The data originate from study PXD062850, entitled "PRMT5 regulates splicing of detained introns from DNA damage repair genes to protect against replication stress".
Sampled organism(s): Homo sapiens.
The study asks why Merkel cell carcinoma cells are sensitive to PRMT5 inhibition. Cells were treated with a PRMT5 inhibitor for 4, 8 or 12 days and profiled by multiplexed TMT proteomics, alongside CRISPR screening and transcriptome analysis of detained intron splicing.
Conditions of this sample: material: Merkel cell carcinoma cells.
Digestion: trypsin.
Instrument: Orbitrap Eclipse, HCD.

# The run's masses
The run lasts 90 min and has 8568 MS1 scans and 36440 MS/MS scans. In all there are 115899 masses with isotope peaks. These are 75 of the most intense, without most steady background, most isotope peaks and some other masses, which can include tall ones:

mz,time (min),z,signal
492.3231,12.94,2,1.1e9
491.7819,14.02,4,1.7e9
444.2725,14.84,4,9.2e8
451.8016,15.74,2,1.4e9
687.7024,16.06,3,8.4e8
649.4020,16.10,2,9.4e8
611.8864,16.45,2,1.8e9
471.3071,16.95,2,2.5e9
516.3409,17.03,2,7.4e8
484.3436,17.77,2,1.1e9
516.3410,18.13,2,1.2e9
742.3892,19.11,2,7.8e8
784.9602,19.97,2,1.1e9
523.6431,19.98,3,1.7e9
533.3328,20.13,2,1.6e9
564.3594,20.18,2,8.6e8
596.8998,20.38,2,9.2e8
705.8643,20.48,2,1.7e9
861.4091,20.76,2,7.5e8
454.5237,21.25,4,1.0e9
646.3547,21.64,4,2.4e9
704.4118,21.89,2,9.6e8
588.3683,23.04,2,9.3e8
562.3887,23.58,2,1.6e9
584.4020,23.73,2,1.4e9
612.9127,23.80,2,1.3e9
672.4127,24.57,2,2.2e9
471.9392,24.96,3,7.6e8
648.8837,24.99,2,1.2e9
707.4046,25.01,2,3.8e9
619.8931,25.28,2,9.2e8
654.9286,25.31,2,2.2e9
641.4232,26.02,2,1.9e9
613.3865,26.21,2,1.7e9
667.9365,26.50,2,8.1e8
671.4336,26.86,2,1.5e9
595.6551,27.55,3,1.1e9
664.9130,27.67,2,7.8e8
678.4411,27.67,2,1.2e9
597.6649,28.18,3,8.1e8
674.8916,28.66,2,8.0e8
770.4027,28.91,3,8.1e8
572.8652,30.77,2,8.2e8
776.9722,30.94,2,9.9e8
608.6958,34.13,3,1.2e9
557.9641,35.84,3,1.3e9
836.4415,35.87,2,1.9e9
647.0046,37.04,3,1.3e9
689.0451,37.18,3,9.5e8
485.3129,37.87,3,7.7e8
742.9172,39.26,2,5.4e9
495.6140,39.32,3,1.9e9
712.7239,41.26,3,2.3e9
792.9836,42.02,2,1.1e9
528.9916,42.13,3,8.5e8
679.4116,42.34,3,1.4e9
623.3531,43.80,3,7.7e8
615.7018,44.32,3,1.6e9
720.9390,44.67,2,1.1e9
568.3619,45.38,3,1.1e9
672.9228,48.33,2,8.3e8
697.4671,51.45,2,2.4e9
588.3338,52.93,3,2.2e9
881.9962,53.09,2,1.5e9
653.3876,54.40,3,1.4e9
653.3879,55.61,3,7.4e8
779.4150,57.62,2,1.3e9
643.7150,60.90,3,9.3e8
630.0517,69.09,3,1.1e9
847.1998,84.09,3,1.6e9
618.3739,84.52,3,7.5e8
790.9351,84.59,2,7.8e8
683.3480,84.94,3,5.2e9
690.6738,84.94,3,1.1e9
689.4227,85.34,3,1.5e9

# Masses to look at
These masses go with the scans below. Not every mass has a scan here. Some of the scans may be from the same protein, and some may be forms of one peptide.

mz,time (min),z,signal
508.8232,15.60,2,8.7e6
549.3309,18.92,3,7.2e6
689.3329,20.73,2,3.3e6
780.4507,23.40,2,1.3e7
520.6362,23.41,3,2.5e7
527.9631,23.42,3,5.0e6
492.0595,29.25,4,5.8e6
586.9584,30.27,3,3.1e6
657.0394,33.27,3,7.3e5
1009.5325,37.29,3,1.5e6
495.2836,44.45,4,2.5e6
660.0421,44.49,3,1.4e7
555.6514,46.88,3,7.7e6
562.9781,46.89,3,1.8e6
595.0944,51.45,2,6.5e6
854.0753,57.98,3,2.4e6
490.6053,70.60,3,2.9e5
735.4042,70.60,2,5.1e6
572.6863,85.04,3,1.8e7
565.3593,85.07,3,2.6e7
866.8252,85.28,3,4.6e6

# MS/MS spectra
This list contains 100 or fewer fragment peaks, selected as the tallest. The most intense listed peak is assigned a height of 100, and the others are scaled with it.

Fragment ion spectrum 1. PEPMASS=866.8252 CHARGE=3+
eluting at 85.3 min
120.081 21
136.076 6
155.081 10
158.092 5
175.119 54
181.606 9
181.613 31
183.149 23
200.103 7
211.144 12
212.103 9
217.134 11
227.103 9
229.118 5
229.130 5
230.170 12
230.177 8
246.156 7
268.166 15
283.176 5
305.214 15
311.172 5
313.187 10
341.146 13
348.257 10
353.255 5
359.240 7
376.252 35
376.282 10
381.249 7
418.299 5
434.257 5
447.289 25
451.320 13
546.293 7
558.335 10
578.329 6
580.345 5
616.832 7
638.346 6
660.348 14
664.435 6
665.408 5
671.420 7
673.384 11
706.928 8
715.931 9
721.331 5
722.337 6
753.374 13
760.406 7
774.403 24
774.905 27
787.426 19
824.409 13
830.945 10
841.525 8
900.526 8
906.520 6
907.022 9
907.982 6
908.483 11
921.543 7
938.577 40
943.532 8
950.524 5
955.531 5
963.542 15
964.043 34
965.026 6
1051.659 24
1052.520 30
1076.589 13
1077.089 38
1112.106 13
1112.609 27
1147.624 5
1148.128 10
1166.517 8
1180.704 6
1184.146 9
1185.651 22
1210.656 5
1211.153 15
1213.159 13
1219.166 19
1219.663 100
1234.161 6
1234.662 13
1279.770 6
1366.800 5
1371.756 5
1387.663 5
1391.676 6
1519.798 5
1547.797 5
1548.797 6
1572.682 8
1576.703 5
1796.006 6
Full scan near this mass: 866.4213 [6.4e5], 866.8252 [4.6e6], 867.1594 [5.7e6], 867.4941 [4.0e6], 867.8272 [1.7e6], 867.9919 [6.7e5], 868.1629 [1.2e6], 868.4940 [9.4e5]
Candidate sequences: no reliable match

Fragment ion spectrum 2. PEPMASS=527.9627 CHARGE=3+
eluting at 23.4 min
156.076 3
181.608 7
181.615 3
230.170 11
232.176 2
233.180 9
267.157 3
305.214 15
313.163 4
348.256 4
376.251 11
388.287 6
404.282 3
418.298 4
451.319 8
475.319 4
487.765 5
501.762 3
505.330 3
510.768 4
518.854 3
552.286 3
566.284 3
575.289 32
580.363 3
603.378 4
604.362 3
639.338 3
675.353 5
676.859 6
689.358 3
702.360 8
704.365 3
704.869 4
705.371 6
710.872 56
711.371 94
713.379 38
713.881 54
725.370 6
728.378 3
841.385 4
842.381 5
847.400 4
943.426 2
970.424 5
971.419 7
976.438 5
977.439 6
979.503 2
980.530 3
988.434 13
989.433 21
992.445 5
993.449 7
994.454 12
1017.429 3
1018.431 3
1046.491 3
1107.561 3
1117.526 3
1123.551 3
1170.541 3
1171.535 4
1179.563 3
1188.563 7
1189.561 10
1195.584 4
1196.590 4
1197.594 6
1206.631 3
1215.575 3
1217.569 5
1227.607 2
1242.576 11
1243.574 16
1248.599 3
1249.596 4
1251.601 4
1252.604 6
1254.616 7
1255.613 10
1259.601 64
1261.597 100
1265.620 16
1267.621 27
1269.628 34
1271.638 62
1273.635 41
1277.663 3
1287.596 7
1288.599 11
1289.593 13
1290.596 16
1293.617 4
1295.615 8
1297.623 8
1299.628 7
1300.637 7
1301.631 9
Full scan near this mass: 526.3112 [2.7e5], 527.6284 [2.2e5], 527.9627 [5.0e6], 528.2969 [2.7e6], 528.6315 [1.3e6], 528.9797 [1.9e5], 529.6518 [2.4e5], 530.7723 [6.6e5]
Candidate sequences:
1. [TMTpro]-AVQFTEEK[TMTpro] with a sodium ion in place of a proton (+21.982 Da); the site is not settled [doubtful]
Protein: Endophilin-B1 (SH3GLB1, Q9Y371) (or a close relative), if the peptide is right
Labelled peaks:
y1 451.319
y2 580.363
y5 979.503
y6 1107.561
y7 1206.631
b1 376.251
b2 475.319
b3 603.378
y3-H2O 713.379
a1 348.256
tag ion 305.214

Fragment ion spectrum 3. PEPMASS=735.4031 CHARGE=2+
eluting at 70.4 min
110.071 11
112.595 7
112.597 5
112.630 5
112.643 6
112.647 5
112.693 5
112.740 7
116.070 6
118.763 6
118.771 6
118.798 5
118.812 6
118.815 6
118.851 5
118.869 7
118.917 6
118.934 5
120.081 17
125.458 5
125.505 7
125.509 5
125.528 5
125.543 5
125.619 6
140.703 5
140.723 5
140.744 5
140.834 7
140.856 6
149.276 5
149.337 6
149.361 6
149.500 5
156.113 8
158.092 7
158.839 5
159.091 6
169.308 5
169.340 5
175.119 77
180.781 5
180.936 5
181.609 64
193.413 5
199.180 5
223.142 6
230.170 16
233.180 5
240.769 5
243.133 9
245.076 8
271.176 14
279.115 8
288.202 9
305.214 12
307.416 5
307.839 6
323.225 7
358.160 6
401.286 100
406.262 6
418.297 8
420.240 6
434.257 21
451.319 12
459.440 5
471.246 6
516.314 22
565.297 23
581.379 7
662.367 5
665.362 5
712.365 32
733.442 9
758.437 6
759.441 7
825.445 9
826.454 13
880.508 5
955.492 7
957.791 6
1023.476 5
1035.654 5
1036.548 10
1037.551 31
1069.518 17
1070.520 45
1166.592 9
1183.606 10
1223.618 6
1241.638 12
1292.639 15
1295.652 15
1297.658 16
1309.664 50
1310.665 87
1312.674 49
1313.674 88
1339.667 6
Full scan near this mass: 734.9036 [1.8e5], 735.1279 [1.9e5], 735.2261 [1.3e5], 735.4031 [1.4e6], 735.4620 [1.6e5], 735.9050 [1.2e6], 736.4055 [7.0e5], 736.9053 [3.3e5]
Candidate sequences:
1. [TMTpro]-EMFLEDILR [confident]
Protein: 3'-5' RNA helicase YTHDC2 (YTHDC2, Q9H6S0)
Labelled peaks:
y1 175.119
y2 288.202
y3 401.286
y4 516.314
y6 758.437
y8 1036.548
b1 434.257
b2 565.297
b3 712.365
b4 825.445
b6 1069.518
y1-NH3 158.092
y2-NH3 271.176
a1 406.262
int LED 358.160
int LEDI 471.246
imm. F 120.081
tag ion 305.214

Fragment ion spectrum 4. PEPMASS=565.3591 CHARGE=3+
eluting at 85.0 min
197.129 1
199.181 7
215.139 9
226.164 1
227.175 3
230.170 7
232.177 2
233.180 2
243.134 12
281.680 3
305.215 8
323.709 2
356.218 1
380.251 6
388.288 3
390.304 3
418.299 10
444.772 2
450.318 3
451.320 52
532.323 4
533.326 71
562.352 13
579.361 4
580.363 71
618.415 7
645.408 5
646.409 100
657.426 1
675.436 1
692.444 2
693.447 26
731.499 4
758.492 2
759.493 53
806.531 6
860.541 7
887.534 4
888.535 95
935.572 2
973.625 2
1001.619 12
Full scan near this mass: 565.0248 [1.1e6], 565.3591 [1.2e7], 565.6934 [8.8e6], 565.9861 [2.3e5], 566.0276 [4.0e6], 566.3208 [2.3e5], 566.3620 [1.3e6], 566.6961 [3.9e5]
Candidate sequences:
1. [TMTpro]-LDILELLEK[TMTpro] [confident]
Protein: Origin recognition complex subunit 4 (ORC4, O43929)
Labelled peaks:
y1 451.320
y1 2+ 226.164
y2 580.363
y3 693.447
y4 806.531
y5 935.572
b1 418.299
b2 533.326
b3 646.409
b4 759.493
b5 888.535
b6 1001.619
y2-H2O 562.352
y2-H2O 2+ 281.680
y3-H2O 675.436
a1 390.304
a3 618.415
a4 731.499
a5 860.541
a6 973.625
int IL-CO 199.181
int LE-CO 215.139
int IL 227.175
int LE 243.134
int ILE 356.218
tag ion 305.215

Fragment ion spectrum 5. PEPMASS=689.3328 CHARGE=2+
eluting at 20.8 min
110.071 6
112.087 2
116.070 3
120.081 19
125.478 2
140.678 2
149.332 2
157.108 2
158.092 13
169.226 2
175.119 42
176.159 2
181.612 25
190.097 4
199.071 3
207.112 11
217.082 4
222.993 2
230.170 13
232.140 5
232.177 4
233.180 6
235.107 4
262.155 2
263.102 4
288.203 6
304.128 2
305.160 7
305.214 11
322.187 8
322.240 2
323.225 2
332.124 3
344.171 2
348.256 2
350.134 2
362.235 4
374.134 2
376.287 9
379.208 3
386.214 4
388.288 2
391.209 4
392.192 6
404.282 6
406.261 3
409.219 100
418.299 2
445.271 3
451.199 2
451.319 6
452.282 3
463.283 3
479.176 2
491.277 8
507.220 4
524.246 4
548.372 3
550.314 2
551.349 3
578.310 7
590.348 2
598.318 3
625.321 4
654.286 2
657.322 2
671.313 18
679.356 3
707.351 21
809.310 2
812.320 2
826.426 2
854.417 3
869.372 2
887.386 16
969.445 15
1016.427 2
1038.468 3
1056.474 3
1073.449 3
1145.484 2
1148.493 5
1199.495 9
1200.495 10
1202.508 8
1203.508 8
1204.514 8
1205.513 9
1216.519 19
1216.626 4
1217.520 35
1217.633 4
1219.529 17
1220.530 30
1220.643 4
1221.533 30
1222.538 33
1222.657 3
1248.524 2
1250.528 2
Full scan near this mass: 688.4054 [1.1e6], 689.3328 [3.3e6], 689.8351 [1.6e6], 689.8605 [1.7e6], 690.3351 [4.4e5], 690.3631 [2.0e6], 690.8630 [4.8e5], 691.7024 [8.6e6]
Candidate sequences:
1. [TMTpro]-GESEFDSFR [confident]
Protein: 3'-5' RNA helicase YTHDC2 (YTHDC2, Q9H6S0)
Labelled peaks:
y1 175.119
y2 322.187
y3 409.219
y4 524.246
y5 671.313
y7 887.386
y8 1016.427
b1 362.235
b2 491.277
b3 578.310
b4 707.351
b5 854.417
b6 969.445
b7 1056.474
y1-H2O 157.108
y1-NH3 158.092
y2-NH3 305.160
y3-H2O 391.209
y3-NH3 392.192
y4-NH3 507.220
y5-NH3 654.286
y7-H2O 869.372
b7-H2O 1038.468
a2 463.283
a3 550.314
a4 679.356
a5 826.426
int ES-H2O 199.071
int SF-CO 207.112
int ES 217.082
int SF 235.107
int FD 263.102
int FDS-H2O 332.124
int FDS 350.134
int SEFD 479.176
imm. R-NH3 112.087
imm. F 120.081
tag ion 305.214

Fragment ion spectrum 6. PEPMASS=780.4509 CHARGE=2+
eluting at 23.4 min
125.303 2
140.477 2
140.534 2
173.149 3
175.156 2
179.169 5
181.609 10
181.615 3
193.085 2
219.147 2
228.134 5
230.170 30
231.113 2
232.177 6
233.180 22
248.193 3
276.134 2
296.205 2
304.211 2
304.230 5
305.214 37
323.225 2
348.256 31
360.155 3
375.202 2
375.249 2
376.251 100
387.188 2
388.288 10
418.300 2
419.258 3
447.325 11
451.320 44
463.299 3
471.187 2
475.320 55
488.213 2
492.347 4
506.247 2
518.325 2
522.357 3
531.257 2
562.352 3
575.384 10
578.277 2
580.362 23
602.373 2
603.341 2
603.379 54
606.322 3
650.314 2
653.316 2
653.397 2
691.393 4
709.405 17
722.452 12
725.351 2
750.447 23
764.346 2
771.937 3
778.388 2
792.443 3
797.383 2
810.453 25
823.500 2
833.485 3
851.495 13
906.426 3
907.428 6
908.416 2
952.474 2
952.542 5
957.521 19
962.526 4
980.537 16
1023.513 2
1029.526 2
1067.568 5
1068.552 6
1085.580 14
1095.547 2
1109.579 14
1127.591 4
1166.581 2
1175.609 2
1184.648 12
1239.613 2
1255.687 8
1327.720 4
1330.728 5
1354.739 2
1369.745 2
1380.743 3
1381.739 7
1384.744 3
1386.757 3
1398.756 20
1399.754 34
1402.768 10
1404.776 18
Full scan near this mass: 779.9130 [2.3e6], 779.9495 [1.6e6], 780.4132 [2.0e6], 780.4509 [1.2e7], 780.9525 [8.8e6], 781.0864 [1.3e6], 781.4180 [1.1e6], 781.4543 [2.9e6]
Candidate sequences:
1. [TMTpro]-AVQFTEEK[TMTpro] [confident]
Protein: Endophilin-B1 (SH3GLB1, Q9Y371) (or a close relative)
Labelled peaks:
y1 451.320
y2 580.362
y3 709.405
y4 810.453
y5 957.521
y6 1085.580
y7 1184.648
b1 376.251
b2 475.320
b3 603.379
b4 750.447
b5 851.495
b6 980.537
b7 1109.579
y2-H2O 562.352
y3-H2O 691.393
y4-H2O 792.443
y6-H2O 1067.568
y6-NH3 1068.552
b5-H2O 833.485
b6-H2O 962.526
a1 348.256
a2 447.325
a3 575.384
a4 722.452
a5 823.500
a6 952.542
prec-NH3 2+ 771.937
int VQ 228.134
int QF 276.134
int VQF 375.202
tag ion 305.214

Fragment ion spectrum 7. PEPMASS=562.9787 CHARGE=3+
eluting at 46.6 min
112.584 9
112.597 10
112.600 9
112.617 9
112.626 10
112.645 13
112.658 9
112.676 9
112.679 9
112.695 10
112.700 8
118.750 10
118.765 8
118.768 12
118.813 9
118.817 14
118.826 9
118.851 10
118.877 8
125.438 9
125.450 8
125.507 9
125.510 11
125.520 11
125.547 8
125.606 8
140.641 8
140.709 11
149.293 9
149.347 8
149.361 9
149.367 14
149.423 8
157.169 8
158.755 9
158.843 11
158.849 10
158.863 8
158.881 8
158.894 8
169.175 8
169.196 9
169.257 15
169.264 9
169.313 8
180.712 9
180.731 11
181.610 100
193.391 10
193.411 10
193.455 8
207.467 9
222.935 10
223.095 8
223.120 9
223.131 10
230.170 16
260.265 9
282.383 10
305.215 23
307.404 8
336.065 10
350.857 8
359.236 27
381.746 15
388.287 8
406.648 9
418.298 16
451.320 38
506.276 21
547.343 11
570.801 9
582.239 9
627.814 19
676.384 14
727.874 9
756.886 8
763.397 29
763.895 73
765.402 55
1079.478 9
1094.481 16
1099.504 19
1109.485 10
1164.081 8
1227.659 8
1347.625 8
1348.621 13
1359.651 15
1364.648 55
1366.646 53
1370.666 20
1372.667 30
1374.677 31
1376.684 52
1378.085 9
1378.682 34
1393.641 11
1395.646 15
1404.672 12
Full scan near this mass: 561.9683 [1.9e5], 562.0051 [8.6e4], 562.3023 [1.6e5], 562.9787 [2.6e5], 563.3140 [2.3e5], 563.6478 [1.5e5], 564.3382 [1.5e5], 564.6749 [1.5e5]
Candidate sequences:
1. [TMTpro]-IEEFVYEK[TMTpro] and a sodium ion in place of a proton (+21.982 Da), position not fixed by the fragments [tentative]
Protein: Endophilin-B1 (SH3GLB1, Q9Y371), if the peptide is right
Labelled peaks:
y1 451.320
y3 765.402
y5 2+ 506.276
y6 2+ 570.801
b1 418.298
b2 547.343
b3 676.384
tag ion 305.215

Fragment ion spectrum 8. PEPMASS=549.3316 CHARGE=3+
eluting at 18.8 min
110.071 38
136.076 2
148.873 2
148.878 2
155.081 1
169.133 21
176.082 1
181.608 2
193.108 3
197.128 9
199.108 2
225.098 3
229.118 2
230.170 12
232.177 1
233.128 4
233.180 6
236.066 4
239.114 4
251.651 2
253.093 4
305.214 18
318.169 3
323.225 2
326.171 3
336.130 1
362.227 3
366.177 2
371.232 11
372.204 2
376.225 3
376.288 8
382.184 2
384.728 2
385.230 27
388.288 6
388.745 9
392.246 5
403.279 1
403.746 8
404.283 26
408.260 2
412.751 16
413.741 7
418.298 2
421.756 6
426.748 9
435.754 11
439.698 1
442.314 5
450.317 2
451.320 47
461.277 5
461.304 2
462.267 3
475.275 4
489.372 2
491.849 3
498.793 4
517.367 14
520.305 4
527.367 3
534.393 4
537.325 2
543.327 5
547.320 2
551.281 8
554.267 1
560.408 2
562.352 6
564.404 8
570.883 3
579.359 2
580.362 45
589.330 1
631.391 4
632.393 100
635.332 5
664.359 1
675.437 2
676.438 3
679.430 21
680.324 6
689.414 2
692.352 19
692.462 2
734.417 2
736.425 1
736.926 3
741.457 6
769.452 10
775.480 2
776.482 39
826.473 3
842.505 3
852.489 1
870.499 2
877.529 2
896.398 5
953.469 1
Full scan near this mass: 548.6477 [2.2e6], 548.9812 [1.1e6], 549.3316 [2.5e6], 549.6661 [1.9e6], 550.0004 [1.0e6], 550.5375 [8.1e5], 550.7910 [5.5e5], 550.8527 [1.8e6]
Candidate sequences:
1. [TMTpro]-VIDHTPVEK[TMTpro] [confident]
Protein: Msx2-interacting protein (SPEN, Q96T58)
Labelled peaks:
y1 451.320
y2 580.362
y3 679.430
y4 776.482
y4 2+ 388.745
y5 877.529
b1 404.283
b2 517.367
b3 632.393
b4 769.452
b4 2+ 385.230
b5 870.499
b5 2+ 435.754
y2-H2O 562.352
y6-H2O 2+ 498.793
b4-H2O 2+ 376.225
b5-H2O 852.489
b5-H2O 2+ 426.748
b6-H2O 2+ 475.275
b8-H2O 2+ 589.330
a1 376.288
a2 489.372
a4 741.457
a5 842.505
prec-H2O 3+ 543.327
int PV-CO 169.133
int PV 197.128
int TP 199.108
int DH-CO 225.098
int ID 229.118
int HT 239.114
int DH 253.093
int PVE 326.171
int IDH 366.177
imm. H 110.071
tag ion 305.214

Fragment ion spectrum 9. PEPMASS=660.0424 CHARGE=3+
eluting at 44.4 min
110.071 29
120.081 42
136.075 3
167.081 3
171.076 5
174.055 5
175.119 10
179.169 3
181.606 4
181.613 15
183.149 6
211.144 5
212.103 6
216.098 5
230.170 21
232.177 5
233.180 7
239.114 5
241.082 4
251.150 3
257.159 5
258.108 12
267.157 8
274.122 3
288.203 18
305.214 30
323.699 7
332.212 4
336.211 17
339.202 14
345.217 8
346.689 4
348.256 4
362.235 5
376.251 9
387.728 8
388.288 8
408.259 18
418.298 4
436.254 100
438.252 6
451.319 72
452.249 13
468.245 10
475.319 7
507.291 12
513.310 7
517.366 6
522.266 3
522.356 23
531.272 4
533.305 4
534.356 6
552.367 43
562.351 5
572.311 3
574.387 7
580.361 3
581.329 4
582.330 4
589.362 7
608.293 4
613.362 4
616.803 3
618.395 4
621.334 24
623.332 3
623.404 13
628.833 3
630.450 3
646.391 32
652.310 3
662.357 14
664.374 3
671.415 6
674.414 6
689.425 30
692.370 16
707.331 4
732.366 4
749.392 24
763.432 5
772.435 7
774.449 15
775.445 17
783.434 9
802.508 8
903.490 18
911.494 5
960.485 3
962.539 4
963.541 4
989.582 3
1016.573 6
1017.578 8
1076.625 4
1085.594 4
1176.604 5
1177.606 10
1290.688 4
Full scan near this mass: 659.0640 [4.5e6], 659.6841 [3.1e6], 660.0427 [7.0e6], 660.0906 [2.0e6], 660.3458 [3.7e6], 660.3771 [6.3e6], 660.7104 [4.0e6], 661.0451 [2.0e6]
Candidate sequences:
1. [TMTpro]-MPLQELC[Carbamidomethyl]LHTK[TMTpro] [confident]
Protein: 3'-5' RNA helicase YTHDC2 (YTHDC2, Q9H6S0)
Labelled peaks:
y1 451.319
y2 552.367
y3 689.425
y3 2+ 345.217
y4 802.508
y5 962.539
b1 436.254
b2 533.305
b3 646.391
b4 774.449
b5 903.490
b6 1016.573
b7 1176.604
y2-H2O 534.356
y3-H2O 671.415
y3-H2O 2+ 336.211
a1 408.259
a3 618.395
int PL-CO 183.149
int PL 211.144
int HT 239.114
int LH 251.150
int QE 258.108
int LC[Carbamidomethyl] 274.122
int PLQ 339.202
int PLQE 468.245
int PLQEL 581.329
imm. H 110.071
tag ion 305.214
y5 isotope 963.541

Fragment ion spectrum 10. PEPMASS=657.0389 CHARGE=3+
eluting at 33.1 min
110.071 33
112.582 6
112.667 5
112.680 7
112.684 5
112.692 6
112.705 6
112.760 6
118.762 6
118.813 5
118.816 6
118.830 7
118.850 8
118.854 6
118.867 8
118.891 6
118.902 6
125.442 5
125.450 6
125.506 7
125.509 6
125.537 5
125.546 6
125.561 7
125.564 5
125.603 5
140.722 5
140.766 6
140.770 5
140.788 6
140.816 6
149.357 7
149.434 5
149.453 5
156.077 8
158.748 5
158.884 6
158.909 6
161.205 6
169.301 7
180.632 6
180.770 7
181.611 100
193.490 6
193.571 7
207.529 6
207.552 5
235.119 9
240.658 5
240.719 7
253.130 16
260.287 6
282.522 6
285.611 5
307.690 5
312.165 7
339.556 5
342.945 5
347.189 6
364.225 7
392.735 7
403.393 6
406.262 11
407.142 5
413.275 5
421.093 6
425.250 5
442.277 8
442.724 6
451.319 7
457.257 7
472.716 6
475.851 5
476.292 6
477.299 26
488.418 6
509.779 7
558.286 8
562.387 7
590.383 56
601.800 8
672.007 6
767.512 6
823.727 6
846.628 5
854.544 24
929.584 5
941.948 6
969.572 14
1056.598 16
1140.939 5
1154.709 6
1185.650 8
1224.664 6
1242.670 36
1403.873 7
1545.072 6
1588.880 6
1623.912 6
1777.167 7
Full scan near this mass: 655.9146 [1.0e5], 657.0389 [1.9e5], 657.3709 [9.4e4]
Candidate sequences:
1. [TMTpro]-TALHGESN[Deamidated]SVLIIGPR [confident]
Protein: Origin recognition complex subunit 4 (ORC4, O43929)
Labelled peaks:
y4 442.277
y7 767.512
y8 854.544
y9 969.572
y10 1056.598
y11 1185.650
y12 1242.670
b1 406.262
b2 477.299
b3 590.383
b4 2+ 364.225
b5 2+ 392.735
b6 2+ 457.257
b8 2+ 558.286
b9 2+ 601.800
y3-NH3 312.165
y4-NH3 425.250
y12-H2O 1224.664
a3 562.387
int SVLI 413.275
imm. H 110.071

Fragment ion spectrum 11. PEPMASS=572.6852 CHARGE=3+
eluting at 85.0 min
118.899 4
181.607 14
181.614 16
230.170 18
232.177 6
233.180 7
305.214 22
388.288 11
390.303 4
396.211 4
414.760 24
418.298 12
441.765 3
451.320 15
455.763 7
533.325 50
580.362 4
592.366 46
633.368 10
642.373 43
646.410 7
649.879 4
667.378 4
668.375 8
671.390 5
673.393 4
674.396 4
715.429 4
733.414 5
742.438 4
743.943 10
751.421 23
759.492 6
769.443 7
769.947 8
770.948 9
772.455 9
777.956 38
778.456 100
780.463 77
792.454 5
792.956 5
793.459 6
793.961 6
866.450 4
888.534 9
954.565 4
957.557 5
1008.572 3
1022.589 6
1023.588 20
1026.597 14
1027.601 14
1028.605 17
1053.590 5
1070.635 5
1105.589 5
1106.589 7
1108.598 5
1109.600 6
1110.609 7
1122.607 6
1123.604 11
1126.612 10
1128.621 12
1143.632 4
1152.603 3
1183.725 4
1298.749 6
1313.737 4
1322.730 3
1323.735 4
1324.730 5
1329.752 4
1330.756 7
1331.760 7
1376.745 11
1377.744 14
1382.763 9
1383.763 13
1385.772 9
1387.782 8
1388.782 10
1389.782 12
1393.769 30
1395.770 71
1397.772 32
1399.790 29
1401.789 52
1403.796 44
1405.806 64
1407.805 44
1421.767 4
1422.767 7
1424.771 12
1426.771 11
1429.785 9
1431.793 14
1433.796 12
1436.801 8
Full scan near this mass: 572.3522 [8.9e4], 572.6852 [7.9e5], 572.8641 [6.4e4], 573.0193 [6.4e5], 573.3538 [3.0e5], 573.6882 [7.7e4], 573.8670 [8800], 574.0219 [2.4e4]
Candidate sequences:
1. [TMTpro]-LDILELLEK[TMTpro], carrying a sodium ion in place of a proton (+21.982 Da) at an undetermined site [tentative]
Protein: Origin recognition complex subunit 4 (ORC4, O43929), if the peptide is right
Labelled peaks:
y1 451.320
y3 715.429
y4 2+ 414.760
y5 957.557
y6 1070.635
y7 1183.725
y7 2+ 592.366
y8 1298.749
y8 2+ 649.879
b1 418.298
b2 533.325
b3 646.410
b4 759.492
b5 888.534
a1 390.303
tag ion 305.214

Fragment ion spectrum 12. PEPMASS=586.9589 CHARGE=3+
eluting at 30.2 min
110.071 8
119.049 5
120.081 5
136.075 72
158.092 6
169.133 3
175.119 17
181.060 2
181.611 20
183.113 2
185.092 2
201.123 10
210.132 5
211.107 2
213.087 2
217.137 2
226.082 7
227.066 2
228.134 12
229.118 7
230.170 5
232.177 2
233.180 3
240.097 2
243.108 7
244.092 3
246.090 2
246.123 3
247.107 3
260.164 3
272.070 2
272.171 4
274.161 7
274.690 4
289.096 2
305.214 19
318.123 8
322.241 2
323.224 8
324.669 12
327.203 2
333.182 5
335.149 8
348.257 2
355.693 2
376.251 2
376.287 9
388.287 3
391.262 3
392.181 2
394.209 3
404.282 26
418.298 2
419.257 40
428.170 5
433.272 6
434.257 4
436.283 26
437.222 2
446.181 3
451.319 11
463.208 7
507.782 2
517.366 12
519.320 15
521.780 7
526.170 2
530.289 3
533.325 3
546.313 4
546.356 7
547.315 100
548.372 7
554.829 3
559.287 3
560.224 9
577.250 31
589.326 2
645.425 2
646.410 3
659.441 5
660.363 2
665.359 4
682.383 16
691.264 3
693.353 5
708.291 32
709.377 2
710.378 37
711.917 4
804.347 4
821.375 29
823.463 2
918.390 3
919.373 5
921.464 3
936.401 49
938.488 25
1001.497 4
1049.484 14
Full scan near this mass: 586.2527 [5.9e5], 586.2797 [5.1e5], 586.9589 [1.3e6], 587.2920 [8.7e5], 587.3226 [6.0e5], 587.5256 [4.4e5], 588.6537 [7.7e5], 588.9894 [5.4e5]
Candidate sequences:
1. [TMTpro]-NQYIDLMNQC[Carbamidomethyl]R [confident]
Protein: Protein FAM91A1 (FAM91A1, Q658Y4)
Labelled peaks:
y1 175.119
y2 335.149
y3 463.208
y4 577.250
y5 708.291
y6 821.375
y7 936.401
y8 1049.484
b1 419.257
b2 547.315
b3 710.378
b4 823.463
b5 938.488
y1-NH3 158.092
y2-NH3 318.123
y3-NH3 446.181
y4-NH3 560.224
y5-NH3 691.264
y6-NH3 804.347
y7-H2O 918.390
y7-NH3 919.373
b2-NH3 530.289
b3-NH3 693.353
b5-NH3 921.464
a1 391.262
a2 519.320
a3 682.383
int ID-CO 201.123
int ID 229.118
int NQ 243.108
int MN 246.090
int QC[Carbamidomethyl] 289.096
int YID 392.181
imm. Y 136.075
tag ion 305.214

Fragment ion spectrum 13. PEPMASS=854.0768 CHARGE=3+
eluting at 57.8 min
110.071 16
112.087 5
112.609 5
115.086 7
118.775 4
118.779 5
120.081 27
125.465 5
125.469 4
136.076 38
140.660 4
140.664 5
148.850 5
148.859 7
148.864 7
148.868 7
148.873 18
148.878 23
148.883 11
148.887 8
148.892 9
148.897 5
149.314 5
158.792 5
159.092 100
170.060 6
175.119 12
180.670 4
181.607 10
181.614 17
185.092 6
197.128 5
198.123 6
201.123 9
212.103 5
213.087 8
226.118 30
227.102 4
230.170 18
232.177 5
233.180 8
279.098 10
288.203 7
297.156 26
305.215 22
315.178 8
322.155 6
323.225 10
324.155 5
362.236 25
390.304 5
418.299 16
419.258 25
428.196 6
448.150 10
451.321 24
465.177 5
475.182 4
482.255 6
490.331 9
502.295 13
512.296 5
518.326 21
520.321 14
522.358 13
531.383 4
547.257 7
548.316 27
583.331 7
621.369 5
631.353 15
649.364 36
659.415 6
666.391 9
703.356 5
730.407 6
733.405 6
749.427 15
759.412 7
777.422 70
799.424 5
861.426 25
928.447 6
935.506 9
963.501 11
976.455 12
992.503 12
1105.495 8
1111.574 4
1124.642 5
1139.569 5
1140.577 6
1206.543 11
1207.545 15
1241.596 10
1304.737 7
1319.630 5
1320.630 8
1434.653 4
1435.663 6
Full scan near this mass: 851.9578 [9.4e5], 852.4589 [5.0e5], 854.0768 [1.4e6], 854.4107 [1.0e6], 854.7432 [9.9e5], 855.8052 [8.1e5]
Candidate sequences:
1. [TMTpro]-GWTQWYDLTEDGTRPQAMT [confident]
Protein: Extended synaptotagmin-2 (ESYT2, A0FGR8)
Labelled peaks:
y5 547.257
y6 703.356
y8 861.426
y9 976.455
y10 1105.495
y11 1206.543
y12 1319.630
y13 1434.653
b1 362.236
b2 548.316
b3 649.364
b4 777.422
b5 963.501
b7 1241.596
b3-H2O 631.353
b4-H2O 759.412
a2 520.321
a3 621.369
a4 749.427
a5 935.506
int PQA 297.156
int GTR 315.178
int PQAM 428.196
int WYD 465.177
imm. R-NH3 112.087
imm. Y 136.076
imm. W 159.092
tag ion 305.215
y11 isotope 1207.545
y13 isotope 1435.663

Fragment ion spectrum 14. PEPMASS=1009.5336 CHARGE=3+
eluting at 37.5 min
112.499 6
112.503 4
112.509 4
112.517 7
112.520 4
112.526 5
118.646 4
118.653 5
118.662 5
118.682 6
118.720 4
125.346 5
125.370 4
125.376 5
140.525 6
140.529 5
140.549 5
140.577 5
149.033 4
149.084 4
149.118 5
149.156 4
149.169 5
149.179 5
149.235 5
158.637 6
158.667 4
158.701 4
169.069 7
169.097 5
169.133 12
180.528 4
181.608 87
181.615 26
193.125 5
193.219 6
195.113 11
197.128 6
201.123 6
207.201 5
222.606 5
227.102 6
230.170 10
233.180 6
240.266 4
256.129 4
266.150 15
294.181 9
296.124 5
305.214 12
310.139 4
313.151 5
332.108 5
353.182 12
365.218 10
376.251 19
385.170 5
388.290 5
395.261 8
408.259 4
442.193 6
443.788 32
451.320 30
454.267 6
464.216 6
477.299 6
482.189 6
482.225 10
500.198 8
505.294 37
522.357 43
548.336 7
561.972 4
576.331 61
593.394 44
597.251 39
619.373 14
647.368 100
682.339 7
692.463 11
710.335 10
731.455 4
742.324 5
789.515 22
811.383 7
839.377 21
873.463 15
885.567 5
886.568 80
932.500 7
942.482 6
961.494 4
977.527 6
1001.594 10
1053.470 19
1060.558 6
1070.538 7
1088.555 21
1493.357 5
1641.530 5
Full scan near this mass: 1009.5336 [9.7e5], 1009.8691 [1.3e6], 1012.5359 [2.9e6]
Candidate sequences:
1. [TMTpro]-AEAAPESQPPASEDLEVDPPVAAK[TMTpro] [confident]
Protein: Msx2-interacting protein (SPEN, Q96T58)
Labelled peaks:
y1 451.320
y2 522.357
y3 593.394
y4 692.463
y5 789.515
y5 2+ 395.261
y6 886.568
y6 2+ 443.788
y7 1001.594
b1 376.251
b2 505.294
b3 576.331
b4 647.368
b6 873.463
b8 1088.555
b7-H2O 942.482
b8-H2O 1070.538
a2 477.299
a3 548.336
a4 619.373
a8 1060.558
int AP 169.097
int PV-CO 169.133
int PP 195.113
int PV 197.128
int PE 227.102
int PAS 256.129
int PPA 266.150
int PPV 294.181
int DPP 310.139
int SQP 313.151
int SED 332.108
int PPAS 353.182
int PPVA 365.218
int APES 385.170
int PESQ 442.193
int PPASE 482.225
int PASED 500.198
int PPASED 597.251
tag ion 305.214

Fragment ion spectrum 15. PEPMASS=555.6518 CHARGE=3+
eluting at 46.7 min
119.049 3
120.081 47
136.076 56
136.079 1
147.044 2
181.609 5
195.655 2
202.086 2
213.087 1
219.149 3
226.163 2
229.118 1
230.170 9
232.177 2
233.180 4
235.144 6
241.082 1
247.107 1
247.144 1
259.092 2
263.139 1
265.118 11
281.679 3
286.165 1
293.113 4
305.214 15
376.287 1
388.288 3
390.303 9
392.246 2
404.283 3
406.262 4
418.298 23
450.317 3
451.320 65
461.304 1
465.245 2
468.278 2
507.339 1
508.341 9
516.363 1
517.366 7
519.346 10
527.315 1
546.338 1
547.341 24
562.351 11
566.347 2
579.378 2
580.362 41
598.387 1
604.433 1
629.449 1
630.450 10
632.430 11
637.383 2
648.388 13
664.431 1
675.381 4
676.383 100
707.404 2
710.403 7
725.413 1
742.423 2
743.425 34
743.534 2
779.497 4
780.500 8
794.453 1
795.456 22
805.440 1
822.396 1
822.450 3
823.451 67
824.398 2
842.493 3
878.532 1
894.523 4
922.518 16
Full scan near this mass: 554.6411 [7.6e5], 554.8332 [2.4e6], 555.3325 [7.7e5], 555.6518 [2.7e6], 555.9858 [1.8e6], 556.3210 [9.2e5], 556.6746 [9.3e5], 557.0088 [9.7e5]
Candidate sequences:
1. [TMTpro]-IEEFVYEK[TMTpro] [confident]
Protein: Endophilin-B1 (SH3GLB1, Q9Y371)
Labelled peaks:
y1 451.320
y1 2+ 226.163
y2 580.362
y3 743.425
y4 842.493
b1 418.298
b2 547.341
b3 676.383
b4 823.451
b5 922.518
y2-H2O 562.351
y2-H2O 2+ 281.679
y3-H2O 725.413
b4-H2O 805.440
a1 390.303
a2 519.346
a3 648.388
a4 795.456
a5 894.523
int FV-CO 219.149
int VY-CO 235.144
int EE-H2O 241.082
int FV 247.144
int EE 259.092
int VY 263.139
int YE-CO 265.118
int YE 293.113
imm. F 120.081
imm. Y 136.076
tag ion 305.214

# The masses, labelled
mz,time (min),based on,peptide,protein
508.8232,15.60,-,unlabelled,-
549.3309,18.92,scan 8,[TMTpro]-VIDHTPVEK[TMTpro],SPEN
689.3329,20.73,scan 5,[TMTpro]-GESEFDSFR,YTHDC2
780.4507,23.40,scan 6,[TMTpro]-AVQFTEEK[TMTpro],SH3GLB1 (or a close relative)
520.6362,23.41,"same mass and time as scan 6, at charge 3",[TMTpro]-AVQFTEEK[TMTpro],SH3GLB1 (or a close relative)
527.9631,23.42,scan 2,"[TMTpro]-AVQFTEEK[TMTpro] plus a sodium ion in place of a proton (+21.982 Da), site not determined (only a guess)","SH3GLB1 (or a close relative), if the peptide is right"
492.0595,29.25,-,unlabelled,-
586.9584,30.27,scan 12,[TMTpro]-NQYIDLMNQC[Carbamidomethyl]R,FAM91A1
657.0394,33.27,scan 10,[TMTpro]-TALHGESN[Deamidated]SVLIIGPR,ORC4
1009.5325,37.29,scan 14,[TMTpro]-AEAAPESQPPASEDLEVDPPVAAK[TMTpro],SPEN
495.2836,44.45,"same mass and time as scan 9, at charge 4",[TMTpro]-MPLQELC[Carbamidomethyl]LHTK[TMTpro],YTHDC2
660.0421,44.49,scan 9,[TMTpro]-MPLQELC[Carbamidomethyl]LHTK[TMTpro],YTHDC2
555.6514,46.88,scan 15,[TMTpro]-IEEFVYEK[TMTpro],SH3GLB1
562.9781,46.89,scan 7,"[TMTpro]-IEEFVYEK[TMTpro] and a sodium ion in place of a proton (+21.982 Da), position not fixed by the fragments (only a guess)","SH3GLB1, if the peptide is right"
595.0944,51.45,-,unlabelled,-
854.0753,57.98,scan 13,[TMTpro]-GWTQWYDLTEDGTRPQAMT,ESYT2
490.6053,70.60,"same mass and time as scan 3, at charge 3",[TMTpro]-EMFLEDILR,YTHDC2
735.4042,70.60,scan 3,[TMTpro]-EMFLEDILR,YTHDC2
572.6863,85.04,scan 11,"[TMTpro]-LDILELLEK[TMTpro] and a sodium ion in place of a proton (+21.982 Da), position not fixed by the fragments (only a guess)","ORC4, if the peptide is right"
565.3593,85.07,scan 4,[TMTpro]-LDILELLEK[TMTpro],ORC4
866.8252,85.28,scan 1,unlabelled,-

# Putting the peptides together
- Scans 3, 5 and 9: 3 peptides of 3'-5' RNA helicase YTHDC2 (YTHDC2, Q9H6S0). These scans cover residues 182-190, 377-385 and 771-781 of its 1430 residues.
- Scans 4 and 10: 2 peptides of Origin recognition complex subunit 4 (ORC4, O43929). These scans cover residues 54-69 and 196-204 of its 436 residues. Scan 11 may belong here too.
- Scans 6 and 15: 2 peptides of Endophilin-B1 (SH3GLB1, Q9Y371). These scans cover residues 22-29 and 75-82 of its 365 residues. 1 of the peptides could also come from a close relative. Scans 2 and 7 may belong here too.
- Scans 8 and 14: 2 peptides of Msx2-interacting protein (SPEN, Q96T58). These scans cover residues 890-898 and 1791-1814 of its 3664 residues.